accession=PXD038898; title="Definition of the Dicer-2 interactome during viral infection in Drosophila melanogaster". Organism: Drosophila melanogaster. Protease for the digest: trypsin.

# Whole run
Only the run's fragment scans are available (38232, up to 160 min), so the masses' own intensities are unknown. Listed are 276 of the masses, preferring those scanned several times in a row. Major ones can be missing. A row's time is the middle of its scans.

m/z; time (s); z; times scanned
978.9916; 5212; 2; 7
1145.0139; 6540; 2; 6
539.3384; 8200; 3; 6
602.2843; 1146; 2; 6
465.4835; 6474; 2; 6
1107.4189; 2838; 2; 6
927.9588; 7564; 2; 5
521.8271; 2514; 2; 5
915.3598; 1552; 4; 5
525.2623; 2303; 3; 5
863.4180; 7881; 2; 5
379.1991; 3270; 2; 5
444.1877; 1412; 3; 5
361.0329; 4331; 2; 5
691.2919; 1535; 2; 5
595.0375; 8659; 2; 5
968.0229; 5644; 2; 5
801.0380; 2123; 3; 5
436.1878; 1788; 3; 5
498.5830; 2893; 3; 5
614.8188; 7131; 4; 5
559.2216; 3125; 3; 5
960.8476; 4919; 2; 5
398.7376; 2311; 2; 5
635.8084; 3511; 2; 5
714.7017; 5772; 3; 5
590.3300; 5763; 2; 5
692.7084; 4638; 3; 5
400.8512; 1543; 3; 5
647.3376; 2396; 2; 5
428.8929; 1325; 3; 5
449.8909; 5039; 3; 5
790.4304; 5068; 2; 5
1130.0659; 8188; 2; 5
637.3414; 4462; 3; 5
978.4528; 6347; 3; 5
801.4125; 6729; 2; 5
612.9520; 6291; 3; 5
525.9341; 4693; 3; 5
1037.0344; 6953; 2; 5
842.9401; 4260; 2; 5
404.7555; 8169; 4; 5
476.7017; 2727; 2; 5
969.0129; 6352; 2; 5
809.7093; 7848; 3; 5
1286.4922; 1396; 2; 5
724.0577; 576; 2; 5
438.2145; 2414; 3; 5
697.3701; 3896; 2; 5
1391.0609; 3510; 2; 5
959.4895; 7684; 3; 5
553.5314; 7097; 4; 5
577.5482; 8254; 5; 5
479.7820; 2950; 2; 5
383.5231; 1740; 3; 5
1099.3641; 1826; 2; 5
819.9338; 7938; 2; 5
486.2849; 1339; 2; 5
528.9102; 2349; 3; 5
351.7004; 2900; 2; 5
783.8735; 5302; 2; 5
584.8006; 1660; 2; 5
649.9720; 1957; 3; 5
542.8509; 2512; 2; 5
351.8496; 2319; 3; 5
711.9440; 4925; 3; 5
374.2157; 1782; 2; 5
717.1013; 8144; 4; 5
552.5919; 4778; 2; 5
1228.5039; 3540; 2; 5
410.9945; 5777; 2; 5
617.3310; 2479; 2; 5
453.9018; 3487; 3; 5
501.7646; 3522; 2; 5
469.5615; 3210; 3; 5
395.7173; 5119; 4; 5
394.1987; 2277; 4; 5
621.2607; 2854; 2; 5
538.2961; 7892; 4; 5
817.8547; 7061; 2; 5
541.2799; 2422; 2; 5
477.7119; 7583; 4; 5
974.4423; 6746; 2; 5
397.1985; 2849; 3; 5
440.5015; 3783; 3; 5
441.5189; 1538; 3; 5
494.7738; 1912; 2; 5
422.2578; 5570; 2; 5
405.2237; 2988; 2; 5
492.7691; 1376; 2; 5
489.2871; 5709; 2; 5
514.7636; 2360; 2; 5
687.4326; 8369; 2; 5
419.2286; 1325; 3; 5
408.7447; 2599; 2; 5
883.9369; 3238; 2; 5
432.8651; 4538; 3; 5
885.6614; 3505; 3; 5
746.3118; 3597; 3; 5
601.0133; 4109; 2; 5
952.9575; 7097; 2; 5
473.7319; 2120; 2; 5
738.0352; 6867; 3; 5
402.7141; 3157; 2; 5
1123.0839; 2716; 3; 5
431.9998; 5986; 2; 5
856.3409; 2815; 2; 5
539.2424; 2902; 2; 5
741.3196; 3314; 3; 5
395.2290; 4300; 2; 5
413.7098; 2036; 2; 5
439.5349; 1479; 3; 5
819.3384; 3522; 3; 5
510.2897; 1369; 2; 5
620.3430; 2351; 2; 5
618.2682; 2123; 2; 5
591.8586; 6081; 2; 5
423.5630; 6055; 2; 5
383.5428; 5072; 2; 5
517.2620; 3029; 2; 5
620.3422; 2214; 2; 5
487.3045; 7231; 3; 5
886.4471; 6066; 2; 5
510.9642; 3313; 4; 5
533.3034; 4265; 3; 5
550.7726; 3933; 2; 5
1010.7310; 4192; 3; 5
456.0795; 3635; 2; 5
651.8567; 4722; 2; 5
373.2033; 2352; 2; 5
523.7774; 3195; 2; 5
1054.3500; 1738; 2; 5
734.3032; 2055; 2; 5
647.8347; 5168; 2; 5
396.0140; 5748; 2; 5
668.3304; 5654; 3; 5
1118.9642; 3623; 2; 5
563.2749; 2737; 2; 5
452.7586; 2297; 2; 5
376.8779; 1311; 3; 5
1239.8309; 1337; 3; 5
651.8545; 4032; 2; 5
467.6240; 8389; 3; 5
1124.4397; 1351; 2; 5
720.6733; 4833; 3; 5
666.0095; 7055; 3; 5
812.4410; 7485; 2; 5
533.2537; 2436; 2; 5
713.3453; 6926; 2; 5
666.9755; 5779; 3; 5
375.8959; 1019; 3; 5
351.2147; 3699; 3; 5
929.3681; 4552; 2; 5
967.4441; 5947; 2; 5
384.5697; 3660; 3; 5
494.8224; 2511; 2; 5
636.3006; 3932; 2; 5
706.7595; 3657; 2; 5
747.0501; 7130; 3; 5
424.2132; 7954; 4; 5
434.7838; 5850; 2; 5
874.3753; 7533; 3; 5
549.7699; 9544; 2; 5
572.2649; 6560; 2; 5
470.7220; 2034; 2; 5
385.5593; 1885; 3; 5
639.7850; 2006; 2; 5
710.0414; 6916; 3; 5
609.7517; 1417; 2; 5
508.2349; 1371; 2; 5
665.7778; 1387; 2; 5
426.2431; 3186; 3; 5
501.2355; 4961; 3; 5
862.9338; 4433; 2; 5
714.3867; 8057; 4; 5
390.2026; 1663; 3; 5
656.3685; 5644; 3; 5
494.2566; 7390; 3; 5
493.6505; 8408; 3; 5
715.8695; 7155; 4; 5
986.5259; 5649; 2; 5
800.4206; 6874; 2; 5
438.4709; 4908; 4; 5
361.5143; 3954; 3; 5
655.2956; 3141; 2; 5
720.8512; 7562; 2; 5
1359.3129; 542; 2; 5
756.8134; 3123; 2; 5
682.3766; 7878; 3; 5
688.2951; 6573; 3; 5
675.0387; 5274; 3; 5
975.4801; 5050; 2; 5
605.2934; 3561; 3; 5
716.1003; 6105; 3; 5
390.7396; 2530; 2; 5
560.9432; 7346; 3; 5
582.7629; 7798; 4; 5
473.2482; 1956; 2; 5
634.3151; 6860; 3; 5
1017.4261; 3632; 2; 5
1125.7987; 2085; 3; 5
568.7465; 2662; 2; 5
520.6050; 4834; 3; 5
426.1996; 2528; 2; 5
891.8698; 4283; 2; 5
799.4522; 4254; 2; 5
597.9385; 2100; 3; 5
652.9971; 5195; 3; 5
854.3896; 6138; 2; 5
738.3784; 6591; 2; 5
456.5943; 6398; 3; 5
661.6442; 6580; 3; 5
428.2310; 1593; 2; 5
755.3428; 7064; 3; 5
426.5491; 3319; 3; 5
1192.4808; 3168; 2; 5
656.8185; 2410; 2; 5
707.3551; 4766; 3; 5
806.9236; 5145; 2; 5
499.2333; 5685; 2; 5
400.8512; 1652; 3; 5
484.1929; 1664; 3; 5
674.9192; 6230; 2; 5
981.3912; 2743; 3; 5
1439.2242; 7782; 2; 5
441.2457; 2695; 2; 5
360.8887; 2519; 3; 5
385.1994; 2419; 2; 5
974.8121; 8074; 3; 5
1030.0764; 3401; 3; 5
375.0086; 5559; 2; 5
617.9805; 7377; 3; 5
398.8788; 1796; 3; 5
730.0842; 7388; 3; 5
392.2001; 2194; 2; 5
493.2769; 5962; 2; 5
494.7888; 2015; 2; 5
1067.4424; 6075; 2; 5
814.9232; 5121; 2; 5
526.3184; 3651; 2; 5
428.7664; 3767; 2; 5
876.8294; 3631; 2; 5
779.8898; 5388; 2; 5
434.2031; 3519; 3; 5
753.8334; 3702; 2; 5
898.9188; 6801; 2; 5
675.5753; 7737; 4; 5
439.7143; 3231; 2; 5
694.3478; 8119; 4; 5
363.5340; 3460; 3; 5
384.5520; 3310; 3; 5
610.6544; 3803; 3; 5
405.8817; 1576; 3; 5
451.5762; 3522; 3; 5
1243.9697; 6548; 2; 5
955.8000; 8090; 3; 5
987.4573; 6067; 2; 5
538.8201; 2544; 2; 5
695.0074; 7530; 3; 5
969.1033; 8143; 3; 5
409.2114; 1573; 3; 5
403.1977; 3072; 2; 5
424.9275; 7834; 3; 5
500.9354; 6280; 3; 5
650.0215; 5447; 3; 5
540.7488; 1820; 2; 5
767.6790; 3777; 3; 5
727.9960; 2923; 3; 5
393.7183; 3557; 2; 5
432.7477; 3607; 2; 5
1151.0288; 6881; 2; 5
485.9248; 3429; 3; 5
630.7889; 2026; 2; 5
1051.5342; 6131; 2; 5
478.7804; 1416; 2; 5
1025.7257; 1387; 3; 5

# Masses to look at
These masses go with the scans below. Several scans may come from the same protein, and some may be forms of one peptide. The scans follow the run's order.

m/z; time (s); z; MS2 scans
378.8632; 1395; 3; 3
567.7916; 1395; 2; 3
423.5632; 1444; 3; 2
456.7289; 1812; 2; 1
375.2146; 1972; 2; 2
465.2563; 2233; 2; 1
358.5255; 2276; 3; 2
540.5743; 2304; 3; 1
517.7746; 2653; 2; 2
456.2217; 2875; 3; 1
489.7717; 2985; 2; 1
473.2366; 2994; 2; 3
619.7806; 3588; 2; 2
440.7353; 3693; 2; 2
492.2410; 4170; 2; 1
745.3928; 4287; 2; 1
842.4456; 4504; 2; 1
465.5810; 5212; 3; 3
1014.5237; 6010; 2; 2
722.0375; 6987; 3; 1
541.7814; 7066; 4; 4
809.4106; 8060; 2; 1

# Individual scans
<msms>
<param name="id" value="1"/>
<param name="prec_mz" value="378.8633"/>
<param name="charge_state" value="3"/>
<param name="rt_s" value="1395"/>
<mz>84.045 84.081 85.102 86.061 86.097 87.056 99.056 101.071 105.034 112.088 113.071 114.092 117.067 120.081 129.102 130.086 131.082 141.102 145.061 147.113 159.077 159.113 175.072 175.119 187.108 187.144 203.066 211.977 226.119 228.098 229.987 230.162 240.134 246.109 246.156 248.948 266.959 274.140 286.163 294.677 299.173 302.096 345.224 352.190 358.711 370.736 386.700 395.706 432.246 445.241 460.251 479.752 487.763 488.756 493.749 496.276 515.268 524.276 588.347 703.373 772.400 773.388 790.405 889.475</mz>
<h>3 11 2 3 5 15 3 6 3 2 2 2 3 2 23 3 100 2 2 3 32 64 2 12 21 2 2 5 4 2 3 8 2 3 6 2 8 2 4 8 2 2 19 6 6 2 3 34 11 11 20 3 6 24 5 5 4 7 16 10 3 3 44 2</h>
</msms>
Matched peaks:
131.082 a2
159.113 internal-SV-CO
790.405 y7
395.706 y7++
159.077 b2
488.756 y9++
187.108 internal-SV
460.251 y4
345.224 y3
588.347 y5
175.119 y1
84.081 Imm-K-NH3
445.241 y8++
703.373 y6
294.677 y5++
524.276 y10++
352.190 y6++
246.156 y2
286.163 y5-NH3++
515.268 y10-H2O++
386.700 y7-H2O++
772.400 y7-H2O
479.752 y9-H2O++
246.109 b3
274.140 internal-SVS
203.066 internal-SD
228.098 b3-H2O
175.072 internal-SD-CO
112.088 Imm-R-NH3
889.475 y8
Possible peptides:
  SASVSDKDVAR 99%
From: AT02348p (UQCR-C2, Q9VV75)

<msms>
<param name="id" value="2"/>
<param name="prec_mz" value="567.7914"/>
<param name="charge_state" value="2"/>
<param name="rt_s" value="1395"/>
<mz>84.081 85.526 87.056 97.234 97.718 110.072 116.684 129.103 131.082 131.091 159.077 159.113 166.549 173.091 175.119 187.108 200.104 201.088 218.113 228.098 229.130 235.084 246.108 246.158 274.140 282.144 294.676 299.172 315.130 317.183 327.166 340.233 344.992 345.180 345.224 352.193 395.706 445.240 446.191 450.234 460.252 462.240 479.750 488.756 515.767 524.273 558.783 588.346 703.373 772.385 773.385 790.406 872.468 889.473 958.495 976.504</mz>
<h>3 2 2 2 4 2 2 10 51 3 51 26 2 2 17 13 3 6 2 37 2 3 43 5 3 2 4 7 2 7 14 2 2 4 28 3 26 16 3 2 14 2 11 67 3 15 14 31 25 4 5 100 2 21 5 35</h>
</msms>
The same neutral mass as scan 1, at another charge and at about the same time. Shared peaks include scan 1's y6, y6++, y7, y7++, y8, y8++, y9++ and y10++.
Matched peaks:
790.406 y7
488.756 y9++
159.077 b2
131.082 a2
246.108 b3
228.098 b3-H2O
976.504 y9
588.346 y5
345.224 y3
159.113 internal-SV-CO
395.706 y7++
703.373 y6
889.473 y8
175.119 y1
445.240 y8++
524.273 y10++
327.166 b4-H2O
460.252 y4
558.783 prec-H2O++
187.108 internal-SV
479.750 y9-H2O++
317.183 a4
246.158 y2
958.495 y9-H2O
773.385 y7-NH3
294.676 y5++
345.180 b4
446.191 internal-SDKD
84.081 Imm-K-NH3
352.193 y6++
274.140 internal-SVS
218.113 a3
229.130 y2-NH3
Possible peptides:
  SASVSDKDVAR 99%
From: AT02348p (UQCR-C2, Q9VV75)

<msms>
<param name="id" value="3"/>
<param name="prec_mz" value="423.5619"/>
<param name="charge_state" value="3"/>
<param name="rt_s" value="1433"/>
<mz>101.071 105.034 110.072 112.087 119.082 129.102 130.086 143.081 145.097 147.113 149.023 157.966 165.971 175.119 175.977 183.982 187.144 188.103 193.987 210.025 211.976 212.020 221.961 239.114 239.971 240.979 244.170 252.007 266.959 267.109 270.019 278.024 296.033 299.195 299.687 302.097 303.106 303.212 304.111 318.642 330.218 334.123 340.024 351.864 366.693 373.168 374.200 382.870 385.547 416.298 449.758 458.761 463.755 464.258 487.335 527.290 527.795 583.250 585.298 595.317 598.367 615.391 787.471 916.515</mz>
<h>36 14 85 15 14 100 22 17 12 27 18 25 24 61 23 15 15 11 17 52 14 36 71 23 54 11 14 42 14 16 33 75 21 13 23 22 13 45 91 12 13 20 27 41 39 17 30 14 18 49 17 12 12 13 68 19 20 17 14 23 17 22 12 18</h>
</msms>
Matched peaks:
110.072 Imm-H
487.335 y4
175.119 y1
416.298 y3
303.212 y2
351.864 y9+++
101.071 Imm-Q
299.687 y5-NH3++
615.391 y5
527.795 y9++ isotope
527.290 y9++
385.547 y10+++
916.515 y8
598.367 y5-NH3
449.758 y8-H2O++
112.087 Imm-R-NH3
244.170 y4++
318.642 b6-H2O++
787.471 y7
458.761 y8++
188.103 a2
Possible peptides:
  NTHETAQAIKR 99%
From: Large ribosomal subunit protein uL22 (RpL17, Q9W3W8)

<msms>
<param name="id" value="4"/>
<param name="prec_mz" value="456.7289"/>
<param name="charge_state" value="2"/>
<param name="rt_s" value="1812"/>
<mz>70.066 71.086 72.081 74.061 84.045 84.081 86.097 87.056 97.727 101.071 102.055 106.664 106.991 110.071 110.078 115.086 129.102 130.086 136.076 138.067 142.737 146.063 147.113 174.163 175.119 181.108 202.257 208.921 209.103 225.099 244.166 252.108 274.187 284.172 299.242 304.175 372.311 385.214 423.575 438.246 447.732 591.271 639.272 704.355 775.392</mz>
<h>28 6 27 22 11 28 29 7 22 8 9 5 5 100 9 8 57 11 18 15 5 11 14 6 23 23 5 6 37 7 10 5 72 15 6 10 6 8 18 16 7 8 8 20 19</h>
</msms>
Matched peaks:
110.071 Imm-H
274.187 y2
209.103 b2
86.097 Imm-L/I
72.081 Imm-V
175.119 y1
181.108 a2
704.355 y6
775.392 y7
304.175 b3-H2O
639.272 b6
591.271 y5
Possible peptides:
  HALSDDVR 99%
From: Su(P) protein (mPges2, O77287)

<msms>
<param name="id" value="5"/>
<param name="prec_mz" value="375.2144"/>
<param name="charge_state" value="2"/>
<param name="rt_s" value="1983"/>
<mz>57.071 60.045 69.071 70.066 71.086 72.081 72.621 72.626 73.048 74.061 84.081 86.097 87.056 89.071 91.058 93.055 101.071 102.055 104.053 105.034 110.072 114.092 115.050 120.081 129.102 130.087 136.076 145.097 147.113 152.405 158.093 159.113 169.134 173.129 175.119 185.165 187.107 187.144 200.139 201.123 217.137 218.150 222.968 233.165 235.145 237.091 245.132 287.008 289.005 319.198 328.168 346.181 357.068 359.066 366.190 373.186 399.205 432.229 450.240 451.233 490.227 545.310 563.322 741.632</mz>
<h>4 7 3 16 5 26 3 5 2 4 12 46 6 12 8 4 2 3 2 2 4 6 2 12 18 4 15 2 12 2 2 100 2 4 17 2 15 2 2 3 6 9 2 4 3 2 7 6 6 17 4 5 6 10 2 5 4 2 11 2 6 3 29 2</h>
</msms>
Matched peaks:
159.113 a2
86.097 Imm-L/I
563.322 y5
72.081 Imm-V
129.102 y1-H2O
319.198 y3
187.107 b2
147.113 y1
84.081 Imm-K-NH3
450.240 y4
218.150 y2
60.045 a1
245.132 internal-IM
217.137 internal-IM-CO
346.181 internal-IMT
74.061 Imm-T
328.168 internal-IMT-H2O
130.087 y1-NH3
545.310 y5-H2O
201.123 y2-NH3
432.229 y4-H2O
200.139 y2-H2O
104.053 Imm-M
Possible peptides:
  SVIMTAK 95%
From: Glutathione S-transferase D1 (GstD1, P20432)

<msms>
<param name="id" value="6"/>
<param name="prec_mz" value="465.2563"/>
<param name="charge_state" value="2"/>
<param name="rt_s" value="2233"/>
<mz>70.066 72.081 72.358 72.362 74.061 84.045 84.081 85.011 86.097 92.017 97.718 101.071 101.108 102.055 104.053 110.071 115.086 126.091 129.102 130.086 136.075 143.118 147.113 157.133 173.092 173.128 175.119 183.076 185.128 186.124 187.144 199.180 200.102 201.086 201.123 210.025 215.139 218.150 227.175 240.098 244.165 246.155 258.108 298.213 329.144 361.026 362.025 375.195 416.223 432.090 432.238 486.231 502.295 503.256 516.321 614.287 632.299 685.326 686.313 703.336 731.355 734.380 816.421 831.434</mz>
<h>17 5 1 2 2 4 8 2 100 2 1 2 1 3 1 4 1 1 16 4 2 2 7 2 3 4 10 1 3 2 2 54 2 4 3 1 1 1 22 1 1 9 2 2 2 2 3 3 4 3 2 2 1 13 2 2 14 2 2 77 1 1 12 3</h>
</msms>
Matched peaks:
86.097 Imm-L/I
703.336 y6
199.180 a2
227.175 b2
632.299 y5
503.256 y4
816.421 y7
175.119 y1
246.155 y2
84.045 Imm-E-H2O
201.086 internal-AE
173.092 internal-AE-CO
185.128 internal-LA
102.055 Imm-E
375.195 y3
157.133 internal-LA-CO
258.108 internal-EQ
329.144 internal-AEQ
614.287 y5-H2O
101.071 Imm-Q
686.313 y6-NH3
298.213 b3
486.231 y4-NH3
685.326 y6-H2O
240.098 internal-EQ-H2O
183.076 internal-AE-H2O
Possible peptides:
  LLAEQEAR 99%
From: Cell division cycle 5, isoform A (Cdc5, Q9W0R0)

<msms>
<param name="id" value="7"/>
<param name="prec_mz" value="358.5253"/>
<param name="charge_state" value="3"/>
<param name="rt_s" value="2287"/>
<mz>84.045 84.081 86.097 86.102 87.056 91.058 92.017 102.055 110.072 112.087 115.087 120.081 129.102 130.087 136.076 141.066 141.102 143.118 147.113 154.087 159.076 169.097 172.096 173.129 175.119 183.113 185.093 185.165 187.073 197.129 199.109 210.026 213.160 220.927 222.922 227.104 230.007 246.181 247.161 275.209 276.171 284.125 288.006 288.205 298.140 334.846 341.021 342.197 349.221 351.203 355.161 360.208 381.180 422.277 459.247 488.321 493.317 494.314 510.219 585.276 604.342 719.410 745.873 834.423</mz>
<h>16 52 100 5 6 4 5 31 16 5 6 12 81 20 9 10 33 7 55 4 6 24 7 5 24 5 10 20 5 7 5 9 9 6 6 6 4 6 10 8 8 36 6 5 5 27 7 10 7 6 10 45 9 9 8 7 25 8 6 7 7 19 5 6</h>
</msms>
Matched peaks:
129.102 y1-H2O
147.113 y1
84.081 Imm-K-NH3
360.208 y6++
284.125 internal-PAD
141.102 a2
102.055 Imm-E
334.846 y9+++
493.317 y4
169.097 b2
130.087 y1-NH3
719.410 y6
84.045 Imm-E-H2O
120.081 Imm-F
355.161 b4
247.161 y4++
422.277 y3
381.180 internal-PADP
275.209 y2
604.342 y5-H2O
351.203 y6-H2O++
510.219 internal-PADPE
298.140 internal-PEA
Possible peptides:
  APADPEAFKK 99%
From: Glutathione S-transferase D1 (GstD1, P20432)

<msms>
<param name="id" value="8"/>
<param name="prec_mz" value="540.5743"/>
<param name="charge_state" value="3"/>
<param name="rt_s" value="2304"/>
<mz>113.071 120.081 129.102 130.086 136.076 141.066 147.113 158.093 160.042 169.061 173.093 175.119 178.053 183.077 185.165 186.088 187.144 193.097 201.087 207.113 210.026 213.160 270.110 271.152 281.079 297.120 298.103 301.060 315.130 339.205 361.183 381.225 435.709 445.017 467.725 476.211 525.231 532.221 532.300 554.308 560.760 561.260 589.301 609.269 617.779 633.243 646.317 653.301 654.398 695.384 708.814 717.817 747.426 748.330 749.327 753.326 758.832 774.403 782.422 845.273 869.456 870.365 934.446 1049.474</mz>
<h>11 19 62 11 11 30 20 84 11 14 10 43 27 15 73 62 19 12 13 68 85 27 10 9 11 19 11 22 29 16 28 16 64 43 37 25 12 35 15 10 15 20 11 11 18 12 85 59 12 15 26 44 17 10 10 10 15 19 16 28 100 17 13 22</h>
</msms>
Matched peaks:
646.317 y6
158.093 a2
186.088 b2
653.301 y12++
717.817 y13++
175.119 y1
467.725 y8++
315.130 b3
361.183 y3
708.814 y13-H2O++
476.211 y4
1049.474 y9
561.260 y10++ isotope
774.403 y7
297.120 b3-H2O
617.779 y11++
560.760 y10++
169.061 b2-NH3
934.446 y8
525.231 y9++
298.103 b3-NH3
589.301 y5
609.269 y11-NH3++
753.326 y14++
Possible peptides:
  NAEANADC[Carbamidomethyl]KGLDADR 99%
From: Large ribosomal subunit protein uL22 (RpL17, Q9W3W8)

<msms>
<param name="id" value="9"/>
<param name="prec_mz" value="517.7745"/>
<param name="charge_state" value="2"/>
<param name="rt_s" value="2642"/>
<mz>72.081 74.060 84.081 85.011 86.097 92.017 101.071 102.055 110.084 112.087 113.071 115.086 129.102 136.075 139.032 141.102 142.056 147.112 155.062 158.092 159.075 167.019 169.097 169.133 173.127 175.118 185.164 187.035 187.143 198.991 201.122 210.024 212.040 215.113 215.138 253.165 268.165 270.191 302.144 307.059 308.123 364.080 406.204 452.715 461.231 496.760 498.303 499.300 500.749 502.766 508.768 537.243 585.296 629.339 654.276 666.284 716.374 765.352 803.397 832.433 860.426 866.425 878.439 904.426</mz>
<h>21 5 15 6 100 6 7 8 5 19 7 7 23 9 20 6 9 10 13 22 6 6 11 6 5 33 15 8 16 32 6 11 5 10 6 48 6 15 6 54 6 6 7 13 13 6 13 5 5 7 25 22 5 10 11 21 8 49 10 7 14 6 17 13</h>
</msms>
Matched peaks:
86.097 Imm-L/I
765.352 y7
253.165 b2-NH3
175.118 y1
508.768 prec-H2O++
537.243 y5
158.092 y1-NH3
666.284 y6
72.081 Imm-V
112.087 Imm-R-NH3
270.191 b2
860.426 b8
498.303 b4
461.231 y8++
452.715 y8-NH3++
904.426 y8-NH3
215.113 y2-NH3
803.397 b7
629.339 b5
716.374 b6
102.055 Imm-E
406.204 y4
832.433 a8
302.144 y3-NH3
Possible peptides:
  IRVEMSSGR 99%
From: RNA-binding protein 1 (Rbp1, Q02427)

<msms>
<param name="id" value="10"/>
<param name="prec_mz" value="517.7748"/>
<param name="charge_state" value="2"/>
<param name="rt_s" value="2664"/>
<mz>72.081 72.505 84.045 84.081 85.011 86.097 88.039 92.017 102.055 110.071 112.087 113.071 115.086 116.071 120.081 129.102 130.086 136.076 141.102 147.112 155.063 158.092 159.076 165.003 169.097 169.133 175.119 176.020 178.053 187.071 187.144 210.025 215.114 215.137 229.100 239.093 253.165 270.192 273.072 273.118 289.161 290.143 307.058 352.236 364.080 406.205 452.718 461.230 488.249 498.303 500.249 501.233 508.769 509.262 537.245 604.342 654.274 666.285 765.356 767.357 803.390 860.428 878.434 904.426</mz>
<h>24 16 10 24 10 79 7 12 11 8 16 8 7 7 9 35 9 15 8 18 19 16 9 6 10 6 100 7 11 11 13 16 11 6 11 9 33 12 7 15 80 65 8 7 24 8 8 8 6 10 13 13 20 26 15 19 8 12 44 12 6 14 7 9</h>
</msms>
The same precursor as scan 9 and at about the same time. The peaks in common include scan 9's b4, b8, y1, y4, y5, y6, y7 and y8++.
Matched peaks:
175.119 y1
86.097 Imm-L/I
765.356 y7
253.165 b2-NH3
509.262 prec-NH3++
72.081 Imm-V
508.769 prec-H2O++
112.087 Imm-R-NH3
158.092 y1-NH3
537.245 y5
860.428 b8
270.192 b2
666.285 y6
215.114 y2-NH3
102.055 Imm-E
84.045 Imm-E-H2O
498.303 b4
904.426 y8-NH3
452.718 y8-NH3++
461.230 y8++
406.205 y4
352.236 b3-NH3
Possible peptides:
  IRVEMSSGR 99%
From: RNA-binding protein 1 (Rbp1, Q02427)

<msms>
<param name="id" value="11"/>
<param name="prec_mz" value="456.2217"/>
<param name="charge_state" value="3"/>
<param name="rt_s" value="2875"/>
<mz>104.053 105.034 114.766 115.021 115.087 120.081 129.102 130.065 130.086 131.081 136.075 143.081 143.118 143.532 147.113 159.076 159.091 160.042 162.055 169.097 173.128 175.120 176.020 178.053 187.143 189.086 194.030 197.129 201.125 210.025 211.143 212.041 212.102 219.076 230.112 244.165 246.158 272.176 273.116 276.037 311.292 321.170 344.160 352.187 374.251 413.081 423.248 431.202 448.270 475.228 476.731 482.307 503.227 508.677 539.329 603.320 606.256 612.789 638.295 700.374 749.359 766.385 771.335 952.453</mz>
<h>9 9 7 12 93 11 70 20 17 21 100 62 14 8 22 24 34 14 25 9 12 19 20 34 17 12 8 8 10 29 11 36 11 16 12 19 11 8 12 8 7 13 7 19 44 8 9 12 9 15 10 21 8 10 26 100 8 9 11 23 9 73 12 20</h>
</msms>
Matched peaks:
136.075 Imm-Y
603.320 y6
115.087 a2
766.385 y7
129.102 y1-H2O
143.081 b2
374.251 y3
159.091 Imm-W
159.076 internal-AS
147.113 y1
131.081 internal-AS-CO
952.453 y8
130.086 y1-NH3
230.112 b3
212.102 b3-H2O
476.731 y8++
612.789 y11++
749.359 y7-NH3
Possible peptides:
  AASANWYGGDARK 99%
From: AT02348p (UQCR-C2, Q9VV75)

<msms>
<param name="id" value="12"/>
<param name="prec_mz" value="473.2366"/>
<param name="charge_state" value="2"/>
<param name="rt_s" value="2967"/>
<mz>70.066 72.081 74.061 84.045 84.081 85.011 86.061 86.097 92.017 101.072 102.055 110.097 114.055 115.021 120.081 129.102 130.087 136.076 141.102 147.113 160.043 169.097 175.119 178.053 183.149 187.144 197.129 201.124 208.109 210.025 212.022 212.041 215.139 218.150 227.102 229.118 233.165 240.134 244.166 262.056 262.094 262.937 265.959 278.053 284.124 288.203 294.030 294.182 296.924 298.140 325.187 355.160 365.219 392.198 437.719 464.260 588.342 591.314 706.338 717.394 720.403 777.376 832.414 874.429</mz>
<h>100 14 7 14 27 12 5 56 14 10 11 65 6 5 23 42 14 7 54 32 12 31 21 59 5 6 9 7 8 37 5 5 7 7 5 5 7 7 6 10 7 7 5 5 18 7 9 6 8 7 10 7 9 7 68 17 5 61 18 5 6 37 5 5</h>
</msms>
Relative to scan 7, the neutral mass is about 128.10 Da lighter. The peaks in common include scan 7's b2, b4 and y1. Shifted by that mass: that scan's y3 to 294.182 (y2 here), y4 to 365.219 (y3 here), y6 to 591.314 (y5 here).
Matched peaks:
70.066 Imm-P
437.719 y8++
591.314 y5
141.102 a2
129.102 y1-H2O
777.376 y7
147.113 y1
169.097 b2
84.081 Imm-K-NH3
120.081 Imm-F
706.338 y6
284.124 internal-PAD
130.087 y1-NH3
84.045 Imm-E-H2O
102.055 Imm-E
365.219 y3
240.134 b3
355.160 b4
298.140 internal-PEA
294.182 y2
874.429 y8
227.102 internal-PE
Possible peptides:
  APADPEAFK 99%
From: Glutathione S-transferase D1 (GstD1, P20432)

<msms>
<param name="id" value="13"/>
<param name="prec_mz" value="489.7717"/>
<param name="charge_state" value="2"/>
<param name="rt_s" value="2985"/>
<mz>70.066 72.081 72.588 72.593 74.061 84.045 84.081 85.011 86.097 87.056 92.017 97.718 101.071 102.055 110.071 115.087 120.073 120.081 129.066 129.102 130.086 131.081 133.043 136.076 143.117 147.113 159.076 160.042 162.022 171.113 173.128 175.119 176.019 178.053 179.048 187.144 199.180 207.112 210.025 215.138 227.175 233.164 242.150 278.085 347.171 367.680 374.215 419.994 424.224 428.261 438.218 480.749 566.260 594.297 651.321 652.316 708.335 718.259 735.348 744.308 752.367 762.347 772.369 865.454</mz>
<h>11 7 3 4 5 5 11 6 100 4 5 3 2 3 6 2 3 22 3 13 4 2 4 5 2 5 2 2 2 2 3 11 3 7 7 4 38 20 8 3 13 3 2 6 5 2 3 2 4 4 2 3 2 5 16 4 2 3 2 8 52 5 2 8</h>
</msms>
Matched peaks:
86.097 Imm-L/I
752.367 y7
199.180 a2
651.321 y6
227.175 b2
175.119 y1
865.454 y8
594.297 y5
84.045 Imm-Q-NH3
136.076 Imm-Y
74.061 Imm-T
187.144 internal-LT-CO
424.224 y8-H2O++
374.215 y3
215.138 internal-LT
367.680 y7-H2O++
735.348 y7-NH3
159.076 internal-TG
131.081 internal-TG-CO
101.071 Imm-Q
Possible peptides:
  ILTGGYQAR 99%
From: Cell division cycle 5, isoform A (Cdc5, Q9W0R0)

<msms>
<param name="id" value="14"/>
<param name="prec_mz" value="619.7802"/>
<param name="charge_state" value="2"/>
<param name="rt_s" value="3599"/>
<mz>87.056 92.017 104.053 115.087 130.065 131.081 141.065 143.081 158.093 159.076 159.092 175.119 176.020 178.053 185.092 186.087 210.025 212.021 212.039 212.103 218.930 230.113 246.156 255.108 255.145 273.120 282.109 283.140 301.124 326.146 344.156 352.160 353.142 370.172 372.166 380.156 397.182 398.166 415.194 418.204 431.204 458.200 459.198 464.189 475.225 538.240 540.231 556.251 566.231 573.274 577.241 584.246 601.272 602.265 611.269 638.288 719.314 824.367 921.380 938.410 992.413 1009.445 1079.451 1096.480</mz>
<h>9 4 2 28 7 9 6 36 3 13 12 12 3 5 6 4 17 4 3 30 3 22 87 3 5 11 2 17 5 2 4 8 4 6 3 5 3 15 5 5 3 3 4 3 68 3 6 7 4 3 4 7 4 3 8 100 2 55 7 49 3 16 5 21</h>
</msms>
Relative to scan 11, the neutral mass is about 128.10 Da lighter. The peaks in common include that scan's b2 and b3. Shifted by that mass: scan 11's y3 to 246.156 (y2 here), y6 to 475.225 (y5 here), y7 to 638.288 (y6 here), y8 to 824.367 (y7 here).
Matched peaks:
638.288 y6
246.156 y2
475.225 y5
824.367 y7
938.410 y8
143.081 b2
212.103 b3-H2O
115.087 a2
230.113 b3
1096.480 y10
283.140 b4-H2O
1009.445 y9
398.166 b5-NH3
159.076 internal-AS
159.092 Imm-W
175.119 y1
273.120 internal-SAN
131.081 internal-AS-CO
87.056 Imm-N
611.269 prec-NH3++
921.380 y8-NH3
584.246 b6-NH3
540.231 y10-NH3++
141.065 internal-AS-H2O
1079.451 y10-NH3
415.194 b5
418.204 y4
186.087 internal-AN
344.156 y3-NH3
601.272 b6
459.198 internal-SANW
458.200 y5-NH3
397.182 b5-H2O
372.166 internal-ANW
992.413 y9-NH3
255.108 internal-SAN-H2O
464.189 internal-NWY
573.274 a6
158.093 y1-NH3
Possible peptides:
  AASANWYGGDAR 99%
From: AT02348p (UQCR-C2, Q9VV75)

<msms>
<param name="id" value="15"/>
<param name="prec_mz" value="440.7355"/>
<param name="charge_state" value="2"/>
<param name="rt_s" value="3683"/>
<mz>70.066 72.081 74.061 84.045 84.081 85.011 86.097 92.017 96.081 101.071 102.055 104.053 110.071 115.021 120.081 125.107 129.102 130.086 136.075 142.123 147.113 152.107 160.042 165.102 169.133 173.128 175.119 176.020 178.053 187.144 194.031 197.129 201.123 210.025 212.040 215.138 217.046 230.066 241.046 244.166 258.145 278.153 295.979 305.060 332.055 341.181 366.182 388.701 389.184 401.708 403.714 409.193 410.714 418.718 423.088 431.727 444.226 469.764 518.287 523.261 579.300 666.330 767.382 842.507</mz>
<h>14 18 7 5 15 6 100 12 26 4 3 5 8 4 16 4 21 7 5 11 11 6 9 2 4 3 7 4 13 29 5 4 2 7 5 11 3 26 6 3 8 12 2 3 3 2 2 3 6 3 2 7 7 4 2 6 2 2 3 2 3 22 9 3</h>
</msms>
Matched peaks:
86.097 Imm-L/I
187.144 a2
666.330 y6
129.102 y1-H2O
84.081 Imm-K-NH3
278.153 y2
147.113 y1
215.138 b2
767.382 y7
258.145 internal-SGL
74.061 Imm-T
130.086 y1-NH3
409.193 y3
431.727 prec-H2O++
389.184 internal-SGLM
104.053 Imm-M
197.129 b2-H2O
579.300 y5
341.181 b4-H2O
Possible peptides:
  LTSGLMMK 99%
From: Small ribosomal subunit protein uS7B (RpS5b, Q9VFE4)

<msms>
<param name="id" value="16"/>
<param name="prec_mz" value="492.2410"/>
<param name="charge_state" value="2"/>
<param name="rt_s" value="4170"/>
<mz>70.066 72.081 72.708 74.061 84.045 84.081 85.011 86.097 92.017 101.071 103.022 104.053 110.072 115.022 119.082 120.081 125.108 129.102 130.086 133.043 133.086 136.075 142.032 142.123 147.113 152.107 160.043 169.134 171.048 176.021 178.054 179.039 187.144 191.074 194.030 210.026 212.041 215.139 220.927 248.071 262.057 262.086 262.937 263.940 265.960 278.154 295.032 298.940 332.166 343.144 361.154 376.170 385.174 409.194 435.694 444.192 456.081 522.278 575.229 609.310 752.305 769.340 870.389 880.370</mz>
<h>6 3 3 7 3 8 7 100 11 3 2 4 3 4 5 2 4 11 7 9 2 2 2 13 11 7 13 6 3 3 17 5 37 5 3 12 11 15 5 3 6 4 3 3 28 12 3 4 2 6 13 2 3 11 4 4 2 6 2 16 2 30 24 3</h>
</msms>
Matched peaks:
86.097 Imm-L/I
187.144 a2
769.340 y6
870.389 y7
609.310 y5
215.139 b2
361.154 internal-C[Carbamidomethyl]SL
278.154 y2
409.194 y3
147.113 y1
129.102 y1-H2O
133.043 Imm-C(cam)
84.081 Imm-K-NH3
130.086 y1-NH3
74.061 Imm-T
522.278 y4
343.144 internal-C[Carbamidomethyl]SL-H2O
435.694 y7++
444.192 b4-H2O
104.053 Imm-M
262.086 internal-TC[Carbamidomethyl]
248.071 internal-C[Carbamidomethyl]S
385.174 y6++
376.170 y6-H2O++
332.166 internal-SLM
Possible peptides:
  LTC[Carbamidomethyl]SLMMK 99%
From: Small ribosomal subunit protein uS7A (RpS5a, Q24186)

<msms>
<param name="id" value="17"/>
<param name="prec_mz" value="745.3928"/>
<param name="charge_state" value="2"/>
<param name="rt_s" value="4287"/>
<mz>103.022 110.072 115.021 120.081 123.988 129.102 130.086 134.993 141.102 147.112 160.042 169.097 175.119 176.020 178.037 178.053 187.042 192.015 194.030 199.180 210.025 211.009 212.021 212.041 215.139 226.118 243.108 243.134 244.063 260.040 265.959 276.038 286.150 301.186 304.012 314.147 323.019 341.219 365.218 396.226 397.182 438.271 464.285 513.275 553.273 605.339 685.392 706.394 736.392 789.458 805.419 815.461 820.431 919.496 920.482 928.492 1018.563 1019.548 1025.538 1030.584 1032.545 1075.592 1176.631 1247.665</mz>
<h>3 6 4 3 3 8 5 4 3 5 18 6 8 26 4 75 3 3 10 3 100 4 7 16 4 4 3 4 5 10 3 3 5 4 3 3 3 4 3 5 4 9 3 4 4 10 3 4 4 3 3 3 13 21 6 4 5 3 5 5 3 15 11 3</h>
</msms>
Matched peaks:
919.496 y8
1075.592 y10
820.431 y7
1176.631 y11
605.339 y5
175.119 y1
1018.563 y9
286.150 a5
706.394 y6
553.273 b8-H2O
736.392 prec-H2O++
397.182 b6-H2O
243.108 b4
314.147 b5
1247.665 y12
Possible peptides:
  GAGGATGVVNTPAYVR 99%
From: Cell division cycle 5, isoform A (Cdc5, Q9W0R0)

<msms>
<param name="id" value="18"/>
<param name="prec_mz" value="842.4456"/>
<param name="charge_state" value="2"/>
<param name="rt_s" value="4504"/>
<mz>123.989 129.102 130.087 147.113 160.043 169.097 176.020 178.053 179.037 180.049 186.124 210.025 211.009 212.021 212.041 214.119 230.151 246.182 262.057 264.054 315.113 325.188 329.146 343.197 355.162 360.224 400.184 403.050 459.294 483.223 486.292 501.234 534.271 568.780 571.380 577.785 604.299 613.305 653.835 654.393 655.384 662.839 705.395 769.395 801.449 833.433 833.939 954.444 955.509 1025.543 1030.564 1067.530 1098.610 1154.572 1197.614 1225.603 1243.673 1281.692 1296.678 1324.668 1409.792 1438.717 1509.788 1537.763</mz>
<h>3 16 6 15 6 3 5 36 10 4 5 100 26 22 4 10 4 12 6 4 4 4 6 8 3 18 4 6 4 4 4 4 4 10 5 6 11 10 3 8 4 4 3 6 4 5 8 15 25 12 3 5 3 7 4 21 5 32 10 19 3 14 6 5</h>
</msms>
Matched peaks:
1225.603 b12
1324.668 b13
360.224 y3
129.102 y1-H2O
147.113 y1
954.444 b9
1438.717 b14
246.182 y2
604.299 b12-H2O++
613.305 b12++
568.780 b11-H2O++
1296.678 a13
343.197 y3-NH3
833.939 prec-NH3++
1154.572 b11
577.785 b11++
130.087 y1-NH3
769.395 b15++
1067.530 b10
833.433 prec-H2O++
459.294 y4
662.839 b13++
315.113 b3-H2O
534.271 b10++
1197.614 a12
653.835 b13-H2O++
1098.610 y11
Possible peptides:
  ATC[Carbamidomethyl]PRPVGDLSAVNVK 99%
From: AT02348p (UQCR-C2, Q9VV75)

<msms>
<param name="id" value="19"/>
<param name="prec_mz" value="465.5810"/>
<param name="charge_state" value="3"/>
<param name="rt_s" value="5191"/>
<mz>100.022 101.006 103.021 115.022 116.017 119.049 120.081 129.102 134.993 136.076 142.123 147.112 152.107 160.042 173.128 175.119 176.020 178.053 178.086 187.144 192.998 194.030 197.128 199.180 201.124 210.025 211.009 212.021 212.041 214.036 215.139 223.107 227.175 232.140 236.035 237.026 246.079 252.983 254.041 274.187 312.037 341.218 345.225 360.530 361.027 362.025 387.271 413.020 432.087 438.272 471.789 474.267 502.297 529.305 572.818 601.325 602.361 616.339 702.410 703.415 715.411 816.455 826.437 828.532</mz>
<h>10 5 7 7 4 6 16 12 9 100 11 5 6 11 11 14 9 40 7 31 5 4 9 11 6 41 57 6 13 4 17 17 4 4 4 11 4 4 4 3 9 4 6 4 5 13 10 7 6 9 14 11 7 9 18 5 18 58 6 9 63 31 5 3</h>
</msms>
Matched peaks:
136.076 Imm-Y
616.339 y12++
602.361 y5
572.818 y11++
223.107 a2
175.119 y1
471.789 y9++
474.267 y4
529.305 y10++
345.225 y3
232.140 y2
341.218 internal-GGLI
828.532 y7
Possible peptides:
  YSSDGGLIKEIGR 99%
From: AT02348p (UQCR-C2, Q9VV75)

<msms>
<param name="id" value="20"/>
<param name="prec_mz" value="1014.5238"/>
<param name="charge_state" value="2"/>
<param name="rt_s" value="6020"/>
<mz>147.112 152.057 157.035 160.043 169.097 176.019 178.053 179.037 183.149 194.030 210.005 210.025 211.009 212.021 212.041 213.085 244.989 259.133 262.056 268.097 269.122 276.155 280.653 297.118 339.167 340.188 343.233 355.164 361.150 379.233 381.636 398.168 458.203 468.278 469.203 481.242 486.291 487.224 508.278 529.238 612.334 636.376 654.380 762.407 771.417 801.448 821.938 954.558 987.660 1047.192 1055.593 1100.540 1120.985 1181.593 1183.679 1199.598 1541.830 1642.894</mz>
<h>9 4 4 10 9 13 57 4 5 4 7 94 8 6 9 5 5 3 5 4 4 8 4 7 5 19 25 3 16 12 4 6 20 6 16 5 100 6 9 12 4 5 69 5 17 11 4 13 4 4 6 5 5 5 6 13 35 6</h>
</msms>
Matched peaks:
1541.830 y16
343.233 y3
771.417 y16++
469.203 b6-H2O
954.558 y10
147.112 y1
297.118 b4-H2O
762.407 y16-H2O++
821.938 y17++
Possible peptides:
  EGGAATPGGFQTPSSGALVPVK 90%
From: Cell division cycle 5, isoform A (Cdc5, Q9W0R0)

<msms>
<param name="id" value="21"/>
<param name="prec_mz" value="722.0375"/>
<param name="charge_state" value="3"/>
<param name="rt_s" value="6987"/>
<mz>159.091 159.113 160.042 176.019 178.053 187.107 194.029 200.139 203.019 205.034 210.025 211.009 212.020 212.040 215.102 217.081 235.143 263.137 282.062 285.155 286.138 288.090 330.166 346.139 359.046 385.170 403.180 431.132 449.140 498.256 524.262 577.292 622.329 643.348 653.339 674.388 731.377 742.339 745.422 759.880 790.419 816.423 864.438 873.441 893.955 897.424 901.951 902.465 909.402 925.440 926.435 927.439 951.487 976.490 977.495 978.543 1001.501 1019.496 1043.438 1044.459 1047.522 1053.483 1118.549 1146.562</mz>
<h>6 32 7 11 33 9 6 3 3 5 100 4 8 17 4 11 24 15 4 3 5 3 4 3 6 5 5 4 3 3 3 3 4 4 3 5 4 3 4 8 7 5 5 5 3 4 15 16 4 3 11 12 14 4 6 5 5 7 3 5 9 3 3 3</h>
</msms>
Matched peaks:
235.143 a2
263.137 b2
901.951 y18++
951.487 y19++
759.880 y15++
790.419 b8
873.441 y17++
864.438 y8
816.423 y16++
1001.501 y9
731.377 y14++
622.329 y6
1146.562 b12-NH3
285.155 internal-GNL
200.139 y2-H2O
Possible peptides:
  VYVGNLGSSASKHEIEGAFAK 99%
From: RNA-binding protein 1 (Rbp1, Q02427)

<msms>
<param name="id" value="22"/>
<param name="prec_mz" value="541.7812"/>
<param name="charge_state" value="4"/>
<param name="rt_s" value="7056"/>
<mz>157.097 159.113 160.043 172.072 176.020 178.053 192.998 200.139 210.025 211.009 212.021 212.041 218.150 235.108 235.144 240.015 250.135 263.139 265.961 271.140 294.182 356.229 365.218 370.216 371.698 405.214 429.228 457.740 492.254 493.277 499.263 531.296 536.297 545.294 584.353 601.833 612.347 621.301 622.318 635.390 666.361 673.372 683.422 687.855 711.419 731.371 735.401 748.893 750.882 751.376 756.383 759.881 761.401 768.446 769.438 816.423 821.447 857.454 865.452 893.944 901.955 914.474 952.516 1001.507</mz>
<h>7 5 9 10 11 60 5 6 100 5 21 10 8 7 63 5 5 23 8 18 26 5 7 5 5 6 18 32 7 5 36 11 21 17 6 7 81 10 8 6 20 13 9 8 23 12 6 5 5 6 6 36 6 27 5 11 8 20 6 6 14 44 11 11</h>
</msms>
Same neutral mass as scan 21, at another charge. Shared peaks include scan 21's b2, y6, y9, y14++, y15++, y16++ and y18++.
Matched peaks:
235.144 a2
759.881 y15++
263.139 b2
271.140 internal-VGN
901.955 y18++
731.371 y14++
816.423 y16++
1001.507 y9
687.855 y13++
622.318 y6
218.150 y2
365.218 y3
492.254 y9-H2O++
735.401 y7
200.139 y2-H2O
493.277 y5
750.882 y15-H2O++
Possible peptides:
  VYVGNLGSSASKHEIEGAFAK 99%
From: RNA-binding protein 1 (Rbp1, Q02427)
Probably co-isolated: NRVELVGPSHIEFK (3+, m/z 542.30): y2 294.182, b3 370.216, b4 499.263, b5 612.347, b6 711.419, y7 857.454, y8 914.474, b9 952.516

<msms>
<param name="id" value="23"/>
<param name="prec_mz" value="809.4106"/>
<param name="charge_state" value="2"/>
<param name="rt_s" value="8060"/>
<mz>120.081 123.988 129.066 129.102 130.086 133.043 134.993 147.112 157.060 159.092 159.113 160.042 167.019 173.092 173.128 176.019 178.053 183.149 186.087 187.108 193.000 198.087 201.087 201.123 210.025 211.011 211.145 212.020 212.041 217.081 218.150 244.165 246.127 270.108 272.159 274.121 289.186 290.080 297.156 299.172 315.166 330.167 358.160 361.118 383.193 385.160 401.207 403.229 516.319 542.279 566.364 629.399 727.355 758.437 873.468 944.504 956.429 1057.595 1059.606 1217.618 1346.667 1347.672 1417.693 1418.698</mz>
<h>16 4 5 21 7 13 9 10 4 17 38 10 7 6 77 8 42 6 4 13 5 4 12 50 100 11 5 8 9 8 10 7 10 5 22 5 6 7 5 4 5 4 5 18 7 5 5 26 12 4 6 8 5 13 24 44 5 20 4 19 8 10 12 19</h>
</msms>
Matched peaks:
173.128 a2
201.123 b2
944.504 y9
403.229 y4
873.468 y8
272.159 b3
129.102 y1-H2O
1057.595 y10
1217.618 y11
1418.698 y13 isotope
361.118 internal-AEC[Carbamidomethyl]
758.437 y7
133.043 Imm-C(cam)
1417.693 y13
516.319 y5
201.087 internal-AE
218.150 y2
1347.672 y12 isotope
246.127 internal-C[Carbamidomethyl]L-CO
147.112 y1
629.399 y6
1346.667 y12
130.086 y1-NH3
244.165 a3
383.193 b4-H2O
290.080 internal-EC[Carbamidomethyl]
173.092 internal-AE-CO
289.186 y3
727.355 b7-H2O
358.160 internal-DEL
401.207 b4
274.121 internal-C[Carbamidomethyl]L
299.172 internal-INA
186.087 internal-NA
Possible peptides:
  TVAEC[Carbamidomethyl]LADELINAAK 99%
From: Small ribosomal subunit protein uS7B (RpS5b, Q9VFE4)

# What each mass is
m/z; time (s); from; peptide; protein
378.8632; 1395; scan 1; SASVSDKDVAR; UQCR-C2
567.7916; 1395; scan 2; SASVSDKDVAR; UQCR-C2
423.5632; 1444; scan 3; NTHETAQAIKR; RpL17
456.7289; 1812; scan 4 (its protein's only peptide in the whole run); HALSDDVR; mPges2 (rests on one peptide)
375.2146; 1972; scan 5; SVIMTAK; GstD1
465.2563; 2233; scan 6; LLAEQEAR; Cdc5
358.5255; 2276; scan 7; APADPEAFKK; GstD1
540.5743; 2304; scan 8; NAEANADC[Carbamidomethyl]KGLDADR; RpL17
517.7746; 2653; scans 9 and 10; IRVEMSSGR; Rbp1
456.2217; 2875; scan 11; AASANWYGGDARK; UQCR-C2
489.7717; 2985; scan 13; ILTGGYQAR; Cdc5
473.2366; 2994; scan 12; APADPEAFK; GstD1
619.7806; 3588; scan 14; AASANWYGGDAR; UQCR-C2
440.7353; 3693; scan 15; LTSGLMMK; RpS5b
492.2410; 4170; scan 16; LTC[Carbamidomethyl]SLMMK; RpS5a
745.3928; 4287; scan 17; GAGGATGVVNTPAYVR; Cdc5
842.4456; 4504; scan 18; ATC[Carbamidomethyl]PRPVGDLSAVNVK; UQCR-C2
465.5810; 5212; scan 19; YSSDGGLIKEIGR; UQCR-C2
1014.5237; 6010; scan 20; EGGAATPGGFQTPSSGALVPVK; Cdc5
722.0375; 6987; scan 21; VYVGNLGSSASKHEIEGAFAK; Rbp1
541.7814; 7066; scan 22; VYVGNLGSSASKHEIEGAFAK; Rbp1
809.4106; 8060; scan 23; TVAEC[Carbamidomethyl]LADELINAAK; RpS5b

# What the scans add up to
- Scans 1, 2, 11, 14, 18 and 19: 5 peptides of AT02348p (UQCR-C2, Q9VV75). These scans cover residues 20-35, 237-249, 349-359 and 372-384 of its 440 residues.
- Scans 3 and 8: 2 peptides of Large ribosomal subunit protein uL22 (RpL17, Q9W3W8). These scans cover residues 28-38 and 97-111 of its 186 residues.
- Scans 5, 7 and 12: 3 peptides of Glutathione S-transferase D1 (GstD1, P20432). These scans cover residues 15-21 and 121-130 of its 209 residues.
- Scans 6, 13, 17 and 20: 4 peptides of Cell division cycle 5, isoform A (Cdc5, Q9W0R0). These scans cover residues 411-448, 524-531 and 712-720 of its 814 residues.
- Scans 9, 10, 21 and 22: 2 peptides of RNA-binding protein 1 (Rbp1, Q02427). These scans cover residues 13-33 and 77-85 of its 144 residues.
- Scans 15 and 23: 2 peptides of Small ribosomal subunit protein uS7B (RpS5b, Q9VFE4). These scans cover residues 98-105 and 194-208 of its 230 residues.